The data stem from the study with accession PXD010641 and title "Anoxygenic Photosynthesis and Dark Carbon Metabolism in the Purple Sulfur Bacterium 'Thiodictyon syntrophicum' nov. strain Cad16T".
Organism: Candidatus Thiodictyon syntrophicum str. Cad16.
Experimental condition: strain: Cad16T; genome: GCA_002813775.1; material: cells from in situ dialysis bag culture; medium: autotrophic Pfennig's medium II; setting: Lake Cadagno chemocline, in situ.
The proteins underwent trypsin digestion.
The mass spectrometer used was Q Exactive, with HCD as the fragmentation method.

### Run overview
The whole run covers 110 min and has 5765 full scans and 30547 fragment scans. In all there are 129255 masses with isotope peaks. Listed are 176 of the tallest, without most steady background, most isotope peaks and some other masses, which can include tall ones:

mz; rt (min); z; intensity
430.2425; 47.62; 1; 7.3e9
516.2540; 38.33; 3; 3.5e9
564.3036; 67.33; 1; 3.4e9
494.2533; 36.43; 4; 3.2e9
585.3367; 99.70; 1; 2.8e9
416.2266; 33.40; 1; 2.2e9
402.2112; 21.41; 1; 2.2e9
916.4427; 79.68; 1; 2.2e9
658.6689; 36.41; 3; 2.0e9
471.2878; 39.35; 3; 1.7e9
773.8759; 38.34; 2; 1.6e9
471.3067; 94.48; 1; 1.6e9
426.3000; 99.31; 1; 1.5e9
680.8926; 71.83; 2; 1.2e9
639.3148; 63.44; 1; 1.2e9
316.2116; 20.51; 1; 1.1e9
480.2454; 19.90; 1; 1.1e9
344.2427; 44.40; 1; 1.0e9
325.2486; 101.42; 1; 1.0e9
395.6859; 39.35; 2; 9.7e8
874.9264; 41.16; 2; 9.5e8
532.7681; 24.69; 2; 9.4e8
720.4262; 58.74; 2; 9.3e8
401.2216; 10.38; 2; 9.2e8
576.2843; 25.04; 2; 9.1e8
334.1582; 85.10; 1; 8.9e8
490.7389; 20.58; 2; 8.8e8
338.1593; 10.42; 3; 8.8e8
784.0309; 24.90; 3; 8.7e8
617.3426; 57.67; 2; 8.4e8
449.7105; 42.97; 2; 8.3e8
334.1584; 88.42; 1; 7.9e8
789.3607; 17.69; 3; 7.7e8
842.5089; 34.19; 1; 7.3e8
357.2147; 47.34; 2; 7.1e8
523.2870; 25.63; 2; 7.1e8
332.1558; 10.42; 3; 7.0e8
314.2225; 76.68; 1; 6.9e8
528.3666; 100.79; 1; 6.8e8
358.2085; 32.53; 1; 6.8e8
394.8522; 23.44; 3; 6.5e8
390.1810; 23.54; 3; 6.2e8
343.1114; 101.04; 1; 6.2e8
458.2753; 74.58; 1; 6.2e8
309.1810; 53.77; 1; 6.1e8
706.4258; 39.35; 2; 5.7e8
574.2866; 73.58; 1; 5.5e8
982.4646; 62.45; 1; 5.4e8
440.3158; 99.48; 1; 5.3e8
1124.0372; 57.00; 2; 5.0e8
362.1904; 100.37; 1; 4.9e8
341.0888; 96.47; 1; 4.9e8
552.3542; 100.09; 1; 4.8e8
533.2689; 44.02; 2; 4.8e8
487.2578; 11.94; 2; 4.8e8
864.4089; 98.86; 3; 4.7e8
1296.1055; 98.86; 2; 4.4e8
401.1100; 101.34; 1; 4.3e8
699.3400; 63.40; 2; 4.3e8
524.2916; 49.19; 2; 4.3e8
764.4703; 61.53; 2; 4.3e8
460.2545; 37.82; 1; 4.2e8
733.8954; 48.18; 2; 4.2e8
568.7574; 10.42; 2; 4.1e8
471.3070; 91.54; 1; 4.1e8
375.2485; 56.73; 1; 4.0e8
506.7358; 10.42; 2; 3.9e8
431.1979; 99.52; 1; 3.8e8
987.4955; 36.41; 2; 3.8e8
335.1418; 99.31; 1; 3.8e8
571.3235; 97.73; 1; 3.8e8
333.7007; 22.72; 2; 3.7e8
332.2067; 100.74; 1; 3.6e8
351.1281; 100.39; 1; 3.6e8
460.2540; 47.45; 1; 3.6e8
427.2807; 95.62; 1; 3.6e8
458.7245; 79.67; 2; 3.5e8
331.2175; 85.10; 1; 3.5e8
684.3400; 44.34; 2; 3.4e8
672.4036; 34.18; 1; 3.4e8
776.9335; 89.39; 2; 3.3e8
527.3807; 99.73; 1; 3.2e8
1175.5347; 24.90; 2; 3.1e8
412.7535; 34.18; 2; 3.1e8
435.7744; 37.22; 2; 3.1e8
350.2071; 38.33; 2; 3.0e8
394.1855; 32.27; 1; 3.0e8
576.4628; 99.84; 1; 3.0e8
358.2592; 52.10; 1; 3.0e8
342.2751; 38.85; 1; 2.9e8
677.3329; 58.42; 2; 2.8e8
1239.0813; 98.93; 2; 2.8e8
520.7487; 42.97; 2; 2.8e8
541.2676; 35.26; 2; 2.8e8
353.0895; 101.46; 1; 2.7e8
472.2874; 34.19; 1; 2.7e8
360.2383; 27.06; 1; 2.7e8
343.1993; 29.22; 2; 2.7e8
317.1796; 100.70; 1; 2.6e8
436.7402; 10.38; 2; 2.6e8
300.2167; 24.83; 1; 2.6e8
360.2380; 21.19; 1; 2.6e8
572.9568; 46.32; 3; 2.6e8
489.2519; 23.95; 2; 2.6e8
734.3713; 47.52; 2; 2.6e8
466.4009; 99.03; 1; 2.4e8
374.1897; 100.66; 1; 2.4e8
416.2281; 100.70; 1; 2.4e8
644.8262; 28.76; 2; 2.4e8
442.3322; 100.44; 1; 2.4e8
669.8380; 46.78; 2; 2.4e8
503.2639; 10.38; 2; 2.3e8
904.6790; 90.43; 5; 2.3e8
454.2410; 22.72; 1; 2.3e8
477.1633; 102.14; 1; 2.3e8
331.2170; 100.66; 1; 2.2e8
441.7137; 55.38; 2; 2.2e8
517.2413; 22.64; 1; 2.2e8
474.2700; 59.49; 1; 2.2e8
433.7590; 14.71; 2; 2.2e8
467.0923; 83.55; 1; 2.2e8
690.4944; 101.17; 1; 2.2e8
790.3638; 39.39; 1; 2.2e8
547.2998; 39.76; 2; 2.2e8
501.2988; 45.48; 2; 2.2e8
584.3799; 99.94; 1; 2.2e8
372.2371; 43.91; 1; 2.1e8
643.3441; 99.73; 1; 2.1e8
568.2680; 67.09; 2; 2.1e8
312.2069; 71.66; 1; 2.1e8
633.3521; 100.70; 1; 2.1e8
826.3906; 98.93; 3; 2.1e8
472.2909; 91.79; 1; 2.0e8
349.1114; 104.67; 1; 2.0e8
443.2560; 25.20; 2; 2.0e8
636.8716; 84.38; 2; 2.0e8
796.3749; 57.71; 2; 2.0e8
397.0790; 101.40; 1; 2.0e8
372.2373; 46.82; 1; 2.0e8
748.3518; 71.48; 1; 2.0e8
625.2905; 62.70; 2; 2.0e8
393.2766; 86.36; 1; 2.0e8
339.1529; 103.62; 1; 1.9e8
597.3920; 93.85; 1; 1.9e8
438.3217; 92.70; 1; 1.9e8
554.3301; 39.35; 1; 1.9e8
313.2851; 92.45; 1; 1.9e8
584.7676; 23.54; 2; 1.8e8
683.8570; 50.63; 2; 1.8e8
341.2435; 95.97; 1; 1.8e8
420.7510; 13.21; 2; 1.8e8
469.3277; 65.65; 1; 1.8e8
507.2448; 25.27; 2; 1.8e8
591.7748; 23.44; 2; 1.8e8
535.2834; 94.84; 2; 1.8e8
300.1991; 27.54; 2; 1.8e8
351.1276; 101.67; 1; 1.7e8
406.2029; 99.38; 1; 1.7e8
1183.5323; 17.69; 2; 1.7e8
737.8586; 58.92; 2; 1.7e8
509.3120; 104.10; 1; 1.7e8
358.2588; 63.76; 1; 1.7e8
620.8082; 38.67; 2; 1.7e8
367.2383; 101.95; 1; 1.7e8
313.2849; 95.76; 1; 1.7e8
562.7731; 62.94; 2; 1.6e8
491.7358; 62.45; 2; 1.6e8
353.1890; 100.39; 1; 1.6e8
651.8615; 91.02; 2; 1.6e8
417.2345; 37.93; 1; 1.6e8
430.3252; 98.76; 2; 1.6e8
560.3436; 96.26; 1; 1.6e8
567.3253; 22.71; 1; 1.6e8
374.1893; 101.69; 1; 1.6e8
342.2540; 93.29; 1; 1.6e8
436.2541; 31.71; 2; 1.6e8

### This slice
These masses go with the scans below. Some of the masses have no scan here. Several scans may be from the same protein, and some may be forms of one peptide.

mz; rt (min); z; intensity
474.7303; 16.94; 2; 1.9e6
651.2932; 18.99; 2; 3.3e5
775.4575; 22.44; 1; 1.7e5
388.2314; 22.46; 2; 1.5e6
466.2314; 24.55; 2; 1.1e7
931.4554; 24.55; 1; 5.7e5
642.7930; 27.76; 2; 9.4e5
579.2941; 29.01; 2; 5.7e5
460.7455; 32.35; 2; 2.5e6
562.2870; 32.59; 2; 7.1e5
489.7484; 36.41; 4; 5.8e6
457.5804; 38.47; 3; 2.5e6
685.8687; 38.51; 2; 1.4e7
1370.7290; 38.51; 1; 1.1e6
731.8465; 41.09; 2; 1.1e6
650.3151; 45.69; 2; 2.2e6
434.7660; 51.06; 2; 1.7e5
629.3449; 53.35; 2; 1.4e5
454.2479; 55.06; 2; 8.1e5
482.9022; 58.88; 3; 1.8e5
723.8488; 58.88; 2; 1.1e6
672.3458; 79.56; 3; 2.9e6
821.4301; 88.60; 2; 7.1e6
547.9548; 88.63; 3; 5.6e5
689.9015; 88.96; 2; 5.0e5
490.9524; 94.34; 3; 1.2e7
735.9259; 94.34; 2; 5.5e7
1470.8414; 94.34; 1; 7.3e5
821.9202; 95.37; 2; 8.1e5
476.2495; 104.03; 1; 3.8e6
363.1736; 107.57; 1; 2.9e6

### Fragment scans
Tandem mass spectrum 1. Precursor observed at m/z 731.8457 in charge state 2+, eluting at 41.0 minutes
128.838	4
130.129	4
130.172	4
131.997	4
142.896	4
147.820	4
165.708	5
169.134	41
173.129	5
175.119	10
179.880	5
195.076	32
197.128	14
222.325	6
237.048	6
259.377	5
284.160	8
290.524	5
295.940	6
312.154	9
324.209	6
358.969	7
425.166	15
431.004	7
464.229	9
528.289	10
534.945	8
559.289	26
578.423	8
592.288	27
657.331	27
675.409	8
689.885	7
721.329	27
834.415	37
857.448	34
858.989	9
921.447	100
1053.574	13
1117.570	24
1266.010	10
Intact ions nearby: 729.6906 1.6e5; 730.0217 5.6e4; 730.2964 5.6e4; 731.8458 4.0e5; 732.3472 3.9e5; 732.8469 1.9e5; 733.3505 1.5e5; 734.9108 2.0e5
Top hit: ETDPVSLEQAM[Oxidation]AR, probability 0.99
From: Succinate dehydrogenase flavoprotein subunit (THSYN_07520, A0A2K8UGI0, Candidatus Thiodictyon)
Fragment ions:
921.447,y8
169.134,PV-CO internal
834.415,y7
857.448,y8-CH4SO
592.288,y5
721.329,y6
657.331,y6-CH4SO
559.289,y10++
1117.570,y10
425.166,b4-H2O
197.128,PV internal
1053.574,y10-CH4SO
175.119,y1
528.289,y5-CH4SO
312.154,DPV internal
464.229,y4
284.160,PVS internal

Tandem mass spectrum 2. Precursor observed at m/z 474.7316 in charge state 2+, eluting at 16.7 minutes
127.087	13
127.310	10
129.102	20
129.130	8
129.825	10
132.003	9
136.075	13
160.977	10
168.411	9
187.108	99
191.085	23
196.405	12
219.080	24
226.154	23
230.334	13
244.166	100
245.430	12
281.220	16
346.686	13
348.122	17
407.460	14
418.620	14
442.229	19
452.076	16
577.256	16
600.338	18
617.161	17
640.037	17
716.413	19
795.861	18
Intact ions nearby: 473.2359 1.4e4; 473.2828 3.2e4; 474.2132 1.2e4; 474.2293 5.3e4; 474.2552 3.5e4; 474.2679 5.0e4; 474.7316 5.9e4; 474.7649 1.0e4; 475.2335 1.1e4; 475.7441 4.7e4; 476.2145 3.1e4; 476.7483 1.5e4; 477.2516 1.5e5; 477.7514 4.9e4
Top hit: M[Oxidation]AEAGDIPK isolated at M+1, probability 0.50
From: DNA-binding protein HU (THSYN_17760, A0A2K8UAP5, Candidatus Thiodictyon), if the peptide is right
Fragment ions:
244.166,y2
219.080,b2
226.154,y2-H2O
191.085,a2
129.102,y1-H2O
442.229,precursor-CH4SO++
600.338,y6
348.122,b3

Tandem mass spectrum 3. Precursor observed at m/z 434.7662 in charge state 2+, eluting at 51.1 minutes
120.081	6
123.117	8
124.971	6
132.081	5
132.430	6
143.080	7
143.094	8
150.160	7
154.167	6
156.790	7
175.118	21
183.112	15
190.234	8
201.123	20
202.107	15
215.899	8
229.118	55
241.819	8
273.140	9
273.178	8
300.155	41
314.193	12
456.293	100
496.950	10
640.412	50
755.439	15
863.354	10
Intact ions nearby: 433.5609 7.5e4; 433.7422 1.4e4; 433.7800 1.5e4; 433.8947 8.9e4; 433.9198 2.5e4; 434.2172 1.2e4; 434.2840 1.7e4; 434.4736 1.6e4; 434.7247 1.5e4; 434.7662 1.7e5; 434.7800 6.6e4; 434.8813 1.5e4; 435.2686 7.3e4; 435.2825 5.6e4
Top hit: LDALPLAR, probability 0.99
From: DUF4351 domain-containing protein (THSYN_16680, A0A2K8UI52, Candidatus Thiodictyon)
Fragment ions:
456.293,y4
229.118,b2
640.412,y6
300.155,b3
175.118,y1
201.123,a2
755.439,y7

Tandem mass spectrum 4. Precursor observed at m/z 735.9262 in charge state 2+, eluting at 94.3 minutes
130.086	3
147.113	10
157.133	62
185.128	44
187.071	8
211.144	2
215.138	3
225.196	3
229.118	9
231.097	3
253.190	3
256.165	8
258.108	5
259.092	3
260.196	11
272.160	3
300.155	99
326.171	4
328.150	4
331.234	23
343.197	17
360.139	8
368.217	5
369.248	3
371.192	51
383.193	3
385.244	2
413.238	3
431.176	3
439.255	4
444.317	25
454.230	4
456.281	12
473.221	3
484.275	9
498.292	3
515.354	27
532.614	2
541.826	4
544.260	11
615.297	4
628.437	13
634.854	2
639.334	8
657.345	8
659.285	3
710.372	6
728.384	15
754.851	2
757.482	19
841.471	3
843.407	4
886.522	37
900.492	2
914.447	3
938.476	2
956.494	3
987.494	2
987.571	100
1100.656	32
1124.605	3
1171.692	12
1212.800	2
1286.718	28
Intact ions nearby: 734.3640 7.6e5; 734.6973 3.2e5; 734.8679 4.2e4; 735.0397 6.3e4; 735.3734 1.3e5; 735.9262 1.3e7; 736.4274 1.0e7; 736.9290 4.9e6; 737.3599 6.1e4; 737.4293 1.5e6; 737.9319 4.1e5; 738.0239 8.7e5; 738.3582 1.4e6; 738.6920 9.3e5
Top hit: ALDALTEEIALALK, probability 0.99
From: DNA-binding protein HU (THSYN_17760, A0A2K8UAP5, Candidatus Thiodictyon)
Fragment ions:
987.571,y9
300.155,b3
157.133,a2
371.192,b4
185.128,b2
886.522,y8
1100.656,y10
1286.718,y12
515.354,y5
444.317,y4
331.234,y3
757.482,y7
343.197,a4
628.437,y6
456.281,a5
1171.692,y11
260.196,y2
147.113,y1
229.118,LD internal
484.275,b5
187.071,DA internal
256.165,ALA internal
360.139,TEE internal
541.826,y10-H2O++
843.407,b8
473.221,LTEE internal
956.494,b9
130.086,y1-NH3
231.097,TE internal
272.160,a3
259.092,EE internal
369.248,IALA internal
215.138,LT internal
413.238,LDAL internal
634.854,y12-H2O++
938.476,b9-H2O

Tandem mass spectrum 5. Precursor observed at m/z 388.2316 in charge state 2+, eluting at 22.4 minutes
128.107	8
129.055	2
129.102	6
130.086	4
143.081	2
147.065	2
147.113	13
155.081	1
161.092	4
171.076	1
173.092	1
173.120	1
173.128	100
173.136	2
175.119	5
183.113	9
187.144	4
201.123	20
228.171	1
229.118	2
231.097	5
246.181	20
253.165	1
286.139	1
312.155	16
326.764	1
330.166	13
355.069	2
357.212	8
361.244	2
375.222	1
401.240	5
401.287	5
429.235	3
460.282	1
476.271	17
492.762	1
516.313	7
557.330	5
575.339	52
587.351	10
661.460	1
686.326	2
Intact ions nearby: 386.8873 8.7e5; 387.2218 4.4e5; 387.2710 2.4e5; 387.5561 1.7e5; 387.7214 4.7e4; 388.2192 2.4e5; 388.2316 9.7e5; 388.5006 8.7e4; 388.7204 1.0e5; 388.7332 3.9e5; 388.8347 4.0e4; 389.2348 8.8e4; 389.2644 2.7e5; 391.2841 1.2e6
Top hit: SIVTEVK, probability 0.99
From: Succinate dehydrogenase flavoprotein subunit (THSYN_07520, A0A2K8UGI0, Candidatus Thiodictyon)
Fragment ions:
173.128,a2
575.339,y5
201.123,b2
246.181,y2
476.271,y4
312.155,VTE-H2O internal
330.166,VTE internal
147.113,y1
183.113,b2-H2O
357.212,y3-H2O
129.102,y1-H2O
557.330,y5-H2O
231.097,TE internal
401.240,b4
130.086,y1-NH3
429.235,VTEV internal
229.118,EV internal
375.222,y3
228.171,y2-H2O

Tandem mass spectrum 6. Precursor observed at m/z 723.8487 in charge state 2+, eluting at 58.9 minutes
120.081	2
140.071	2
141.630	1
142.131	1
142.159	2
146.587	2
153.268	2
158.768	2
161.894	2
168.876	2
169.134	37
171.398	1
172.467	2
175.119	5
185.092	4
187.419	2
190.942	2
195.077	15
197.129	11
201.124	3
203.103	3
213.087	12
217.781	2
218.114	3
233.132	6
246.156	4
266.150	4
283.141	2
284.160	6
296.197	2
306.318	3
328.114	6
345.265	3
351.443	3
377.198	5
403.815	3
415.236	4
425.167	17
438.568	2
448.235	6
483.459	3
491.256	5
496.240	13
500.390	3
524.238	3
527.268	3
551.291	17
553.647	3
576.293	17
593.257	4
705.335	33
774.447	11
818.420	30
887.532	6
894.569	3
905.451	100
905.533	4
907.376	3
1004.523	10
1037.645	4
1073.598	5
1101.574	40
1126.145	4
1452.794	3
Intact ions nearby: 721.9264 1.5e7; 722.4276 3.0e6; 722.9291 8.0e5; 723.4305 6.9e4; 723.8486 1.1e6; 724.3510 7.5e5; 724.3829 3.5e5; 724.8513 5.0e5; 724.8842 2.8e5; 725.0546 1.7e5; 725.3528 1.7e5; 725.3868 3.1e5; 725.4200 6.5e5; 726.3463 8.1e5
Relative to scan 1, the neutral mass is about 15.99 Da lighter. Recurring here: that scan's y1. Moved by the same mass: that scan's y4 to 448.235, y5 to 576.293, y6 to 705.335, y7 to 818.420, y8 to 905.451.
Top hit: ETDPVSLEQAMAR, probability 0.99
From: Succinate dehydrogenase flavoprotein subunit (THSYN_07520, A0A2K8UGI0, Candidatus Thiodictyon)
Fragment ions:
905.451,y8
1101.574,y10
169.134,PV-CO internal
705.335,y6
818.420,y7
576.293,y5
551.291,y10++
425.167,b4-H2O
213.087,b2-H2O
197.129,PV internal
1004.523,y9
328.114,b3-H2O
284.160,PVS internal
448.235,y4
377.198,y3
175.119,y1
266.150,PVS-H2O internal
246.156,y2
524.238,b5-H2O
201.124,SL internal
203.103,a2
Likely also present: M[Oxidation]LNGEIALVTGASR, charge 2, m/z 724.38; its peaks: y5 491.256, y8 774.447, y9 887.532, y11 1073.598

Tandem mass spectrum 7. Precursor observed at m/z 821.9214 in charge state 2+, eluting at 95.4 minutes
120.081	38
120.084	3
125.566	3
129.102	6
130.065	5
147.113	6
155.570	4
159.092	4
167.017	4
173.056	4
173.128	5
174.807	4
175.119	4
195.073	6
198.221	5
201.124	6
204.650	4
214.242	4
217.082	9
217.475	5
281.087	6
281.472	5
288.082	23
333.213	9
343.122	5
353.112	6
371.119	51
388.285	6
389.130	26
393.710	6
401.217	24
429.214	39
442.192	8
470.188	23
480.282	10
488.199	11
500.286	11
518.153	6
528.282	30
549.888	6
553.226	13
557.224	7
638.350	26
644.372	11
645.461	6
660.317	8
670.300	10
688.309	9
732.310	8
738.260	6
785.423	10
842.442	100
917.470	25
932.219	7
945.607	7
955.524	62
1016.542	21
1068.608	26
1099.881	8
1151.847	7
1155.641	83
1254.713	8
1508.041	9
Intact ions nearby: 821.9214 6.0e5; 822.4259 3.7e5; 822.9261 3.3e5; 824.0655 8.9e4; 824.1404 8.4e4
Top hit: N[Deamidated]GDTVSLIGFGTFSVK, probability 0.99
From: DNA-binding protein HU (THSYN_17760, A0A2K8UAP5, Candidatus Thiodictyon)
Fragment ions:
842.442,y8
1155.641,y11
955.524,y9
371.119,b4-H2O
120.081,Imm-F
1068.608,y10
389.130,b4
638.350,y6
288.082,b3
470.188,b5-H2O
488.199,b5
785.423,y7
670.300,b7-H2O
480.282,y4
333.213,y3
217.082,DT internal
688.309,b7
1254.713,y12
660.317,a7
557.224,b6-H2O
129.102,y1-H2O
147.113,y1
201.124,TV internal
173.128,TV-CO internal
173.056,b2

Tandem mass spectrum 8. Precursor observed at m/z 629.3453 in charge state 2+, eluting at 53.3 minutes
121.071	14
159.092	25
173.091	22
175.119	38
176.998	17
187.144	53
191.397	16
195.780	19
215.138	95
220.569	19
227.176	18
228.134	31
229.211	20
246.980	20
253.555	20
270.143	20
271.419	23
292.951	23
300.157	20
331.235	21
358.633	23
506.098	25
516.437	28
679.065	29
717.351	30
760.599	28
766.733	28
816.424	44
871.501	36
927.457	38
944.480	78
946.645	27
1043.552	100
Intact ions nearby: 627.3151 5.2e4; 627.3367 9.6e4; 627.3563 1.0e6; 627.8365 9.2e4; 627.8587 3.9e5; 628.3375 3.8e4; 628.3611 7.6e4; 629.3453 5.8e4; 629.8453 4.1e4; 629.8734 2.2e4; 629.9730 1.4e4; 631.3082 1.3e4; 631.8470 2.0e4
Top hit: TLVQVQDALDR, probability 0.99
From: Alpha/beta hydrolase (THSYN_30775, A0A2K8UIC7, Candidatus Thiodictyon)
Fragment ions:
1043.552,y9
215.138,b2
944.480,y8
187.144,a2
816.424,y7
175.119,y1
927.457,y8-NH3
228.134,VQ internal
717.351,y6
300.157,DAL internal

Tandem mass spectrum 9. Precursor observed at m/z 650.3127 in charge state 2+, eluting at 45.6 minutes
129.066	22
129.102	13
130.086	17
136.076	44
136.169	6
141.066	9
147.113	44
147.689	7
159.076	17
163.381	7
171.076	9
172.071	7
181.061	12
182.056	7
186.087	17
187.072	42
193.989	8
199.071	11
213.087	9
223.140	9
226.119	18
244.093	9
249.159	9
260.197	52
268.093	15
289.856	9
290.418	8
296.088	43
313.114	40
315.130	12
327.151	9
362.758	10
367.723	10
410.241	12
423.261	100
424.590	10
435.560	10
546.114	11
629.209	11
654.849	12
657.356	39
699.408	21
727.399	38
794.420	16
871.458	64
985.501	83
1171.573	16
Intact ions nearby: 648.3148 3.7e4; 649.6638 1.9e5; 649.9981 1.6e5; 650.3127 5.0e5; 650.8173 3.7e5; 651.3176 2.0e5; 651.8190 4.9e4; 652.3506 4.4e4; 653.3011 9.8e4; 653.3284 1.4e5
Top hit: GAGENGDYIYLK, probability 0.99
From: Succinate dehydrogenase flavoprotein subunit (THSYN_07520, A0A2K8UGI0, Candidatus Thiodictyon)
Fragment ions:
423.261,y3
985.501,y8
871.458,y7
260.197,y2
136.076,Imm-Y
147.113,y1
187.072,GE internal
129.066,b2
699.408,y5
186.087,b3
130.086,y1-NH3
159.076,GE-CO internal
1171.573,y10
129.102,y1-H2O
315.130,b4
244.093,EN internal
172.071,NG internal

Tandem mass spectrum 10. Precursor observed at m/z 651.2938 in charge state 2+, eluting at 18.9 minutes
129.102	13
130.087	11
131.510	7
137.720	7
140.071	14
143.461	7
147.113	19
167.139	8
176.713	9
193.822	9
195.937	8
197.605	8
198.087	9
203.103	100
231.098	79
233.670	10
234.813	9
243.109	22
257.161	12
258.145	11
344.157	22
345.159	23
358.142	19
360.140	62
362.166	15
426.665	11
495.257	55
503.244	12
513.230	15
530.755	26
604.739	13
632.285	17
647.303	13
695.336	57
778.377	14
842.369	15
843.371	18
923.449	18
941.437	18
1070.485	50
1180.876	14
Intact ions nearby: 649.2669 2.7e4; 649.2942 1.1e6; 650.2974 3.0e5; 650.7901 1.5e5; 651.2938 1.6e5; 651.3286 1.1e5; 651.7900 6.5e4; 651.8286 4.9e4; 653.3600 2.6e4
Top hit: TEEVM[Oxidation]AEGYQK isolated at M+1, probability 0.99
From: Succinate dehydrogenase flavoprotein subunit (THSYN_07520, A0A2K8UGI0, Candidatus Thiodictyon)
Fragment ions:
203.103,a2
231.098,b2
360.140,b3
695.336,y6
495.257,y4
1070.485,y9
147.113,y1
843.371,y7 isotope
941.437,y8
842.369,y7
778.377,y7-CH4SO
129.102,y1-H2O
257.161,y2-H2O
258.145,y2-NH3
130.087,y1-NH3

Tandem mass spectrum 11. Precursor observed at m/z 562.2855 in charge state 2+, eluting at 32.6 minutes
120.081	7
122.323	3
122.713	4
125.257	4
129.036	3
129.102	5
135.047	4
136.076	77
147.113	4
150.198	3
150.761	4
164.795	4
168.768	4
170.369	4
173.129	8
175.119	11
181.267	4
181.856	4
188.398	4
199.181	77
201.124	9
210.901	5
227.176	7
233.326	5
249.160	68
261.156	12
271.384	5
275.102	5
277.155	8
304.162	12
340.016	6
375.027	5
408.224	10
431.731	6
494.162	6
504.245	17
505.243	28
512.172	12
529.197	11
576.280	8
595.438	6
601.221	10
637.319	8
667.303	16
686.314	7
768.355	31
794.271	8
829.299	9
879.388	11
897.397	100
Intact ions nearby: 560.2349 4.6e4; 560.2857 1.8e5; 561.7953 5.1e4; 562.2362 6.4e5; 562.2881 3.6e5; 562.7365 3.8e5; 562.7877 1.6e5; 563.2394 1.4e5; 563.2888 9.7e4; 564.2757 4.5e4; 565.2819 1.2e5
Top hit: LIETYAEER, probability 0.99
From: Putative restriction endonuclease domain-containing protein (THSYN_08515, A0A2K8U5W8, Candidatus Thiodictyon)
Fragment ions:
897.397,y7
199.181,a2
136.076,Imm-Y
768.355,y6
504.245,y4
667.303,y5
304.162,y2
175.119,y1
879.388,y7-H2O
227.176,b2

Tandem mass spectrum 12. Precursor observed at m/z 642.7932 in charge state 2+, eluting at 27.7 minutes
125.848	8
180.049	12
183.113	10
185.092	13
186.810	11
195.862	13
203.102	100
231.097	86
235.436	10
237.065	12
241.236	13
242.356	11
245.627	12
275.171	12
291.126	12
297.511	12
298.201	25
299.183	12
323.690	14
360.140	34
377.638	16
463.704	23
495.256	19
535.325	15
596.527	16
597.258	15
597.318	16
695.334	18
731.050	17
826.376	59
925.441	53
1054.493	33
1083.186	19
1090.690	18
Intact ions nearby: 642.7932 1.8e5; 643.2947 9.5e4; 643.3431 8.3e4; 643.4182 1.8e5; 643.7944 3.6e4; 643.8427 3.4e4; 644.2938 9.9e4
Top hit: TEEVMAEGYQK, probability 0.99
From: Succinate dehydrogenase flavoprotein subunit (THSYN_07520, A0A2K8UGI0, Candidatus Thiodictyon)
Fragment ions:
203.102,a2
231.097,b2
826.376,y7
925.441,y8
360.140,b3
1054.493,y9
495.256,y4
695.334,y6
275.171,y2

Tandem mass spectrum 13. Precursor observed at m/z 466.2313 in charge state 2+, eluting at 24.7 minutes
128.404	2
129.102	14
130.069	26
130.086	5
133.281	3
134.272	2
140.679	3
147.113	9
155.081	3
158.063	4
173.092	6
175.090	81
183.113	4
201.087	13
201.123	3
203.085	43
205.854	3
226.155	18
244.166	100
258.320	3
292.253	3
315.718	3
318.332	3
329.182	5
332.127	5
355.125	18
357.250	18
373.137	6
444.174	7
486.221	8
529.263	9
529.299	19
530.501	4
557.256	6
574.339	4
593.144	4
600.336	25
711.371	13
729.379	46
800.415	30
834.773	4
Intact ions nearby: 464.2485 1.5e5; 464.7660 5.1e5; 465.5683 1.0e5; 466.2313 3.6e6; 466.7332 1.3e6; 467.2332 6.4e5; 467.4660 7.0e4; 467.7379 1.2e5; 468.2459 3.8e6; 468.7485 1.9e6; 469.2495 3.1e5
Top hit: MAEAGDIPK, probability 0.99
From: DNA-binding protein HU (THSYN_17760, A0A2K8UAP5, Candidatus Thiodictyon)
Fragment ions:
244.166,y2
175.090,a2
729.379,y7
203.085,b2
800.415,y8
600.336,y6
529.299,y5
226.155,y2-H2O
357.250,y3
129.102,y1-H2O
711.371,y7-H2O
201.087,AE internal
147.113,y1
173.092,AE-CO internal
373.137,EAGD internal
332.127,b3
130.086,y1-NH3

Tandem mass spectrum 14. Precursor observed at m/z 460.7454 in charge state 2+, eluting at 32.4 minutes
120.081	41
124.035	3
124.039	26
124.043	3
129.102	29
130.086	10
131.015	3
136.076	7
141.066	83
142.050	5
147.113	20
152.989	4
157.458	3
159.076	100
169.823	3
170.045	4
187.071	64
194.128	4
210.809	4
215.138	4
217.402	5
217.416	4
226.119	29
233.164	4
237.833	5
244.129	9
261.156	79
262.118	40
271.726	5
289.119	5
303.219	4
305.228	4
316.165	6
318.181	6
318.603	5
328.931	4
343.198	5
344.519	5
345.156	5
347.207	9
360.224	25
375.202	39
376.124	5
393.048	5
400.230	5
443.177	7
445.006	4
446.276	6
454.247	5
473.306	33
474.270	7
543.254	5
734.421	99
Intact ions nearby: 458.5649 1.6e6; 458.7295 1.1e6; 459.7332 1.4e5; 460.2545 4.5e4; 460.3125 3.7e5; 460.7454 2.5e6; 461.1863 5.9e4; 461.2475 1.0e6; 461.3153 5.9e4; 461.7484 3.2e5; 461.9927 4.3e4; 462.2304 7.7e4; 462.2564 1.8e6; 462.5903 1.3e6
Top hit: GEGGFLVNK, probability 0.99
From: Succinate dehydrogenase flavoprotein subunit (THSYN_07520, A0A2K8UGI0, Candidatus Thiodictyon)
Fragment ions:
159.076,a2
734.421,y7
261.156,y2
187.071,b2
120.081,Imm-F
262.118,GGF internal
375.202,GGFL internal
473.306,y4
129.102,y1-H2O
360.224,y3
147.113,y1
130.086,y1-NH3
244.129,y2-NH3
474.270,FLVN internal
318.181,GFL internal
543.254,b6-H2O
343.198,y3-NH3

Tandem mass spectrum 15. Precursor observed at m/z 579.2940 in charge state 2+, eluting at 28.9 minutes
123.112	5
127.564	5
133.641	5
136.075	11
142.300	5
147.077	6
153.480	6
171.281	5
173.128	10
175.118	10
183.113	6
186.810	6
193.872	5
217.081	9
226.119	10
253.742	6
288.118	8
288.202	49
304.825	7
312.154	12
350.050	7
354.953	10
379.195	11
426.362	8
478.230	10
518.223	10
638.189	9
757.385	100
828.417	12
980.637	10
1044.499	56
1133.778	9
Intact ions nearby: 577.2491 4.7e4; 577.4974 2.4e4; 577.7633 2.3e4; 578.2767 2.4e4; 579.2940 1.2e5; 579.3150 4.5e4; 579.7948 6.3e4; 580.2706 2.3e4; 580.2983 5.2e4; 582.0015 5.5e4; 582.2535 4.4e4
Top hit: ISEAPQEDLR, probability 0.99
From: Alpha/beta hydrolase (THSYN_30775, A0A2K8UIC7, Candidatus Thiodictyon)
Fragment ions:
757.385,y6
1044.499,y9
288.202,y2
828.417,y7
312.154,b3-H2O
379.195,y6++
175.118,y1
173.128,a2
226.119,PQ internal
217.081,SE internal
288.118,SEA internal
183.113,b2-H2O

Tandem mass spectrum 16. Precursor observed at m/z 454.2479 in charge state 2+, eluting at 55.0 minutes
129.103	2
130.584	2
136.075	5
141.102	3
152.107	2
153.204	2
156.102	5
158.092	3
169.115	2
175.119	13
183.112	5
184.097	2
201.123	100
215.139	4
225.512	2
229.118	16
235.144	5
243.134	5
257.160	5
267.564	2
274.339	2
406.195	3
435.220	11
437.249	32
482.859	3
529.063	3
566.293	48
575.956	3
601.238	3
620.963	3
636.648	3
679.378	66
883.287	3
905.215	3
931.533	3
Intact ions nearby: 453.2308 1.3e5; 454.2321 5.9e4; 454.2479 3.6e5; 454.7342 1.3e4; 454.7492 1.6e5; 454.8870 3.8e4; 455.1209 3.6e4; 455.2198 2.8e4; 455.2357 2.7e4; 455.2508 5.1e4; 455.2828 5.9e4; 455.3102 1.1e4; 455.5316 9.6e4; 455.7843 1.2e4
Top hit: DIIEYVR, probability 0.80
From: Succinate dehydrogenase flavoprotein subunit (THSYN_07520, A0A2K8UGI0, Candidatus Thiodictyon), if the peptide is right
Fragment ions:
201.123,a2
679.378,y5
566.293,y4
437.249,y3
229.118,b2
175.119,y1
243.134,IE internal
257.160,y2-NH3
136.075,Imm-Y
215.139,IE-CO internal
406.195,IEY internal
158.092,y1-NH3

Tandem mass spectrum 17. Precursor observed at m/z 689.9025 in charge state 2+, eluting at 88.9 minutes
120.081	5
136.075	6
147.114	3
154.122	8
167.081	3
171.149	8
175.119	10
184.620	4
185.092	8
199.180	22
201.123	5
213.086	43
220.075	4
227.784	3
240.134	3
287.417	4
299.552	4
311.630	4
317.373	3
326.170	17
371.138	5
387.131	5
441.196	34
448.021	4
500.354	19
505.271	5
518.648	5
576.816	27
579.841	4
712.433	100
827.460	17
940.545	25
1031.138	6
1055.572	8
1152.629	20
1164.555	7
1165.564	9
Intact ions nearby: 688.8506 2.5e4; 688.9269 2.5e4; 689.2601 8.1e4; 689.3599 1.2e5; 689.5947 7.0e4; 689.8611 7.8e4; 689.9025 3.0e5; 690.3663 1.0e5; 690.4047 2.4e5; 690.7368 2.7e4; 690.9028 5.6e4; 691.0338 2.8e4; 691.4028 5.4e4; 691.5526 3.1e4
Top hit: LLPDLDPDLIVR, probability 0.99
From: Putative restriction endonuclease domain-containing protein (THSYN_08515, A0A2K8U5W8, Candidatus Thiodictyon)
Fragment ions:
712.433,y6
213.086,PD internal
441.196,PDLD internal
576.816,y10++
940.545,y8
199.180,a2
1152.629,y10
500.354,y4
827.460,y7
326.170,LPD internal
175.119,y1
1055.572,y9
185.092,PD-CO internal

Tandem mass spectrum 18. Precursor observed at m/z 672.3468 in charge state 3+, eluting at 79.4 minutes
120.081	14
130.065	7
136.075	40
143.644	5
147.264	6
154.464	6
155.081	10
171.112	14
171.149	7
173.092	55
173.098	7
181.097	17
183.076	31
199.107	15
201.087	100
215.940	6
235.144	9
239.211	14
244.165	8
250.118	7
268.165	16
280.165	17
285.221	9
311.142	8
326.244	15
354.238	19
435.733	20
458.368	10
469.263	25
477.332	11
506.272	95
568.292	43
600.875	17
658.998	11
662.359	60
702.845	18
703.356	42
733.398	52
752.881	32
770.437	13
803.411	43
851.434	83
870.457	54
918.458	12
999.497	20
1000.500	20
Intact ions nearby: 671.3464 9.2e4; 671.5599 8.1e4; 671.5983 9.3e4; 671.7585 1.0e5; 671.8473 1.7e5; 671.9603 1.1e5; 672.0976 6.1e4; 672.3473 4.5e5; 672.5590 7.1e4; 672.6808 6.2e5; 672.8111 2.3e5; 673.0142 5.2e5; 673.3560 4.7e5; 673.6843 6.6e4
Top hit: EAIPTVYELEHAGVPFSR, probability 0.90
From: Succinate dehydrogenase flavoprotein subunit (THSYN_07520, A0A2K8UGI0, Candidatus Thiodictyon)
Fragment ions:
201.087,b2
506.272,y4
851.434,y15++
662.359,y6
173.092,a2
870.457,y8
733.398,y7
136.075,Imm-Y
183.076,b2-H2O
1000.500,y9 isotope
435.733,y8++
999.497,y9
702.845,y12++
181.097,PT-H2O internal
199.107,PT internal
120.081,Imm-F
171.112,PT-CO internal

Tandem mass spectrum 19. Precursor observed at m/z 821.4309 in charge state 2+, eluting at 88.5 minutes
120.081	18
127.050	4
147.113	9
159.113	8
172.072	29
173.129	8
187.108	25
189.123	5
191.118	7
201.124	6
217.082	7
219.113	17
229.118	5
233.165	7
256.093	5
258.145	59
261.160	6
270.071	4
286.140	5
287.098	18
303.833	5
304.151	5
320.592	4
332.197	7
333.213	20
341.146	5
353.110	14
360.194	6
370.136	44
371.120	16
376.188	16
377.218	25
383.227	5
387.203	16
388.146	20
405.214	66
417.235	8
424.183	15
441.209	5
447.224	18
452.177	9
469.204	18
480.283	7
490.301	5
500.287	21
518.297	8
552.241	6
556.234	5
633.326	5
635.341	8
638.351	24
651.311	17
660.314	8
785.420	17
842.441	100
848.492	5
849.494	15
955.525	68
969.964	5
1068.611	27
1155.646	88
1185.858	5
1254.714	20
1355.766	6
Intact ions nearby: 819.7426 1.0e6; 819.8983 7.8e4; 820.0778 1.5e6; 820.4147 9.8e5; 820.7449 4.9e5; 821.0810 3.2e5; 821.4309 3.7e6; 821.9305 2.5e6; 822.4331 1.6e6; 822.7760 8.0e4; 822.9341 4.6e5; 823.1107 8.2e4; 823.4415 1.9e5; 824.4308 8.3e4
Relative to scan 7, this peptide measures about 0.98 Da lighter. The peaks in common include scan 7's y4, y6, y7, y8, y9, y10, y11 and y12. Shifted by that mass: scan 7's b2 to 172.072, b3 to 287.098, b4 to 388.146.
Top hit: NGDTVSLIGFGTFSVK, probability 0.99
From: DNA-binding protein HU (THSYN_17760, A0A2K8UAP5, Candidatus Thiodictyon)
Fragment ions:
842.441,y8
1155.646,y11
955.525,y9
370.136,b4-H2O
172.072,b2
1068.611,y10
187.108,VS internal
638.351,y6
333.213,y3
388.146,b4
1254.714,y12
469.204,b5-H2O
120.081,Imm-F
287.098,b3
785.420,y7
371.120,b4-NH3
147.113,y1
159.113,VS-CO internal
173.129,TV-CO internal
217.082,DT internal
480.283,y4
1355.766,y13
201.124,TV internal
556.234,b6-H2O
270.071,b3-NH3

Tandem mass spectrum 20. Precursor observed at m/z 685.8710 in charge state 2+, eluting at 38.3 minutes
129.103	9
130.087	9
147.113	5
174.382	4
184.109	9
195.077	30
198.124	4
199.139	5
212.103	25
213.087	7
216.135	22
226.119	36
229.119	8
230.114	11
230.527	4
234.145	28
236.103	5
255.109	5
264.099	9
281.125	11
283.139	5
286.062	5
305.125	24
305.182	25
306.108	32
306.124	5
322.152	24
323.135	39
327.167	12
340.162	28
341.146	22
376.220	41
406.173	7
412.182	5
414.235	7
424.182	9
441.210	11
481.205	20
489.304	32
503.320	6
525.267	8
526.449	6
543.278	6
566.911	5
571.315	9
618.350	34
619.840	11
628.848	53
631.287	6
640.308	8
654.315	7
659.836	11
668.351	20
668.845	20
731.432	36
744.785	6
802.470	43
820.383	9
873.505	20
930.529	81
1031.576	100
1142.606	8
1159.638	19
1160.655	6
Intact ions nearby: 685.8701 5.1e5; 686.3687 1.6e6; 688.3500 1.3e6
Top hit: NPQTGAAIEIAASK, probability 0.99
From: DNA-binding protein HU (THSYN_17760, A0A2K8UAP5, Candidatus Thiodictyon)
Fragment ions:
1031.576,y11
930.529,y10
628.848,y13++
802.470,y8
376.220,y4
323.135,b3-NH3
731.432,y7
226.119,PQ internal
618.350,y6
489.304,y5
195.077,b2-NH3
234.145,y2
340.162,b3
305.182,y3
212.103,b2
322.152,b3-H2O
216.135,y2-H2O
873.505,y9
481.205,b5-NH3
1159.638,y12
327.167,PQT internal
619.840,y13-H2O++
230.114,QT internal
441.210,b4
571.315,y12-H2O++
129.103,y1-H2O
424.182,b4-NH3
184.109,a2
130.087,y1-NH3
640.308,b7
1142.606,y12-NH3
147.113,y1
198.124,PQ-CO internal

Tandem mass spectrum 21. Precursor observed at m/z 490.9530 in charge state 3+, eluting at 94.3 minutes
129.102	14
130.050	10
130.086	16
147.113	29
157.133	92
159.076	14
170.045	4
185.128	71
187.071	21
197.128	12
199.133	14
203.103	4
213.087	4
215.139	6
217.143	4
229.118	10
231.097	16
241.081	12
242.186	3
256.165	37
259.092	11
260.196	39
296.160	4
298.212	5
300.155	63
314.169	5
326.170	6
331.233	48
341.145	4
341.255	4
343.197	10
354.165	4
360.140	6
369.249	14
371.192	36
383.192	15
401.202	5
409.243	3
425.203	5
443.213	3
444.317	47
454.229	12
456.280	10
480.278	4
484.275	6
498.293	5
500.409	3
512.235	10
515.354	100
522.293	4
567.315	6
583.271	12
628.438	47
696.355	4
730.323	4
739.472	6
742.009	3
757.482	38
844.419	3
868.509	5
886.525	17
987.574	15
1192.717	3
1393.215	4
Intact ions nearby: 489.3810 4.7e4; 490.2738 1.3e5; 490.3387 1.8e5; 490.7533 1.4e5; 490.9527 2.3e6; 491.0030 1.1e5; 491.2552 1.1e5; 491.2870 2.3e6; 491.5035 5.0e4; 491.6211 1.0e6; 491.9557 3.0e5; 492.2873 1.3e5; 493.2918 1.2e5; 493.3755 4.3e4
The same neutral mass as scan 4, in a different charge state and at about the same time. Shared peaks include scan 4's y2, y3, y4, y5, y6, y7, y8 and y9.
Top hit: ALDALTEEIALALK, probability 0.99
From: DNA-binding protein HU (THSYN_17760, A0A2K8UAP5, Candidatus Thiodictyon)
Fragment ions:
515.354,y5
157.133,a2
185.128,b2
300.155,b3
331.233,y3
628.438,y6
444.317,y4
260.196,y2
757.482,y7
256.165,ALA internal
371.192,b4
147.113,y1
187.071,DA internal
886.525,y8
130.086,y1-NH3
231.097,TE internal
987.574,y9
369.249,IALA internal
129.102,y1-H2O
159.076,DA-CO internal
241.081,EE-H2O internal
197.128,LT-H2O internal
259.092,EE internal
343.197,a4
229.118,LD internal
456.280,a5
484.275,b5
215.139,LT internal
739.472,y7-H2O
567.315,b6-H2O
360.140,TEE internal
868.509,y8-H2O
314.169,EIA internal
298.212,IAL internal
401.202,DALT internal
213.087,TE-H2O internal
296.160,EIA-H2O internal
696.355,b7-H2O
203.103,TE-CO internal
242.186,y2-H2O
443.213,EEIA internal

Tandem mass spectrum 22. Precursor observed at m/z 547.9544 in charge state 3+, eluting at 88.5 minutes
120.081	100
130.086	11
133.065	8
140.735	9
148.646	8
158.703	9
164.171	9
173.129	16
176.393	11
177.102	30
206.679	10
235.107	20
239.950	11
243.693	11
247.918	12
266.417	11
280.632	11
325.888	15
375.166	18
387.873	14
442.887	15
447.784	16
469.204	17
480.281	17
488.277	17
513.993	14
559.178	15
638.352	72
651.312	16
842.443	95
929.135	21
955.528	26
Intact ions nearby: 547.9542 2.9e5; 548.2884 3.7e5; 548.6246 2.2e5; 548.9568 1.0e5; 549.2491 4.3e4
Same neutral mass as scan 19, in a different charge state and at about the same time. Recurring here: scan 19's y4, y6, y8 and y9.
Top hit: NGDTVSLIGFGTFSVK, probability 0.90
From: DNA-binding protein HU (THSYN_17760, A0A2K8UAP5, Candidatus Thiodictyon)
Fragment ions:
120.081,Imm-F
842.443,y8
638.352,y6
955.528,y9
235.107,FS internal
469.204,b5-H2O
480.281,y4
130.086,y1-NH3

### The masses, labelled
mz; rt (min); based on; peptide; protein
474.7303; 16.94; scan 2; M[Oxidation]AEAGDIPK isolated at M+1 (uncertain); DNA-binding protein HU (A0A2K8UAP5), if the peptide is right
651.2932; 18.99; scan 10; TEEVM[Oxidation]AEGYQK isolated at M+1; Succinate dehydrogenase flavoprotein subunit (A0A2K8UGI0)
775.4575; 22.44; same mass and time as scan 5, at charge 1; SIVTEVK; Succinate dehydrogenase flavoprotein subunit (A0A2K8UGI0)
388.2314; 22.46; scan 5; SIVTEVK; Succinate dehydrogenase flavoprotein subunit (A0A2K8UGI0)
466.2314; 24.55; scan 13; MAEAGDIPK; DNA-binding protein HU (A0A2K8UAP5)
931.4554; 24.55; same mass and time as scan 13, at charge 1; MAEAGDIPK; DNA-binding protein HU (A0A2K8UAP5)
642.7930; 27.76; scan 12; TEEVMAEGYQK; Succinate dehydrogenase flavoprotein subunit (A0A2K8UGI0)
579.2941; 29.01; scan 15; ISEAPQEDLR; Alpha/beta hydrolase (A0A2K8UIC7)
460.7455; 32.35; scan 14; GEGGFLVNK; Succinate dehydrogenase flavoprotein subunit (A0A2K8UGI0)
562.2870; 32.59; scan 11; LIETYAEER; Putative restriction endonuclease domain-containing protein (A0A2K8U5W8)
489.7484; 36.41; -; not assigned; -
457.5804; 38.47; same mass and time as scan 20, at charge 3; NPQTGAAIEIAASK; DNA-binding protein HU (A0A2K8UAP5)
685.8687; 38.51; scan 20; NPQTGAAIEIAASK; DNA-binding protein HU (A0A2K8UAP5)
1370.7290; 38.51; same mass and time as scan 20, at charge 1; NPQTGAAIEIAASK; DNA-binding protein HU (A0A2K8UAP5)
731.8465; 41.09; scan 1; ETDPVSLEQAM[Oxidation]AR; Succinate dehydrogenase flavoprotein subunit (A0A2K8UGI0)
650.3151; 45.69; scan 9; GAGENGDYIYLK; Succinate dehydrogenase flavoprotein subunit (A0A2K8UGI0)
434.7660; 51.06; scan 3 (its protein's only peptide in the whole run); LDALPLAR; DUF4351 domain-containing protein (A0A2K8UI52) (rests on one peptide)
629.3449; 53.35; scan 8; TLVQVQDALDR; Alpha/beta hydrolase (A0A2K8UIC7)
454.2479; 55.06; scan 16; DIIEYVR (uncertain); Succinate dehydrogenase flavoprotein subunit (A0A2K8UGI0), if the peptide is right
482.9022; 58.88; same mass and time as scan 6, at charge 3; ETDPVSLEQAMAR; Succinate dehydrogenase flavoprotein subunit (A0A2K8UGI0)
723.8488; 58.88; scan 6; ETDPVSLEQAMAR; Succinate dehydrogenase flavoprotein subunit (A0A2K8UGI0)
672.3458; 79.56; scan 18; EAIPTVYELEHAGVPFSR; Succinate dehydrogenase flavoprotein subunit (A0A2K8UGI0)
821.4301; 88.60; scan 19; NGDTVSLIGFGTFSVK; DNA-binding protein HU (A0A2K8UAP5)
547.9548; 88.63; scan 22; NGDTVSLIGFGTFSVK; DNA-binding protein HU (A0A2K8UAP5)
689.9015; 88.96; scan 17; LLPDLDPDLIVR; Putative restriction endonuclease domain-containing protein (A0A2K8U5W8)
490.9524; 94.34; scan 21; ALDALTEEIALALK; DNA-binding protein HU (A0A2K8UAP5)
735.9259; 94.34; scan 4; ALDALTEEIALALK; DNA-binding protein HU (A0A2K8UAP5)
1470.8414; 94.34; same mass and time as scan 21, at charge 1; ALDALTEEIALALK; DNA-binding protein HU (A0A2K8UAP5)
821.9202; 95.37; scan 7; N[Deamidated]GDTVSLIGFGTFSVK; DNA-binding protein HU (A0A2K8UAP5)
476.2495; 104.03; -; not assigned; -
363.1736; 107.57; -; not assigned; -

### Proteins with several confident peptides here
- Scans 1, 5, 6, 9, 10, 12, 14 and 18: 6 peptides of Succinate dehydrogenase flavoprotein subunit (THSYN_07520, A0A2K8UGI0, Candidatus Thiodictyon). These scans cover residues 91-108, 259-267, 292-298, 302-313, 430-442 and 475-485 of its 587 residues. Scan 16 may belong here too.
- Scans 4, 7, 13, 19, 20, 21 and 22: 4 peptides of DNA-binding protein HU (THSYN_17760, A0A2K8UAP5, Candidatus Thiodictyon). These scans cover residues 10-18, 24-53 and 62-75 of its 90 residues. Scan 2 may belong here too.
- Scans 8 and 15: 2 peptides of Alpha/beta hydrolase (THSYN_30775, A0A2K8UIC7, Candidatus Thiodictyon). These scans cover residues 632-652 of its 809 residues.
- Scans 11 and 17: 2 peptides of Putative restriction endonuclease domain-containing protein (THSYN_08515, A0A2K8U5W8, Candidatus Thiodictyon). These scans cover residues 71-79 and 171-182 of its 205 residues.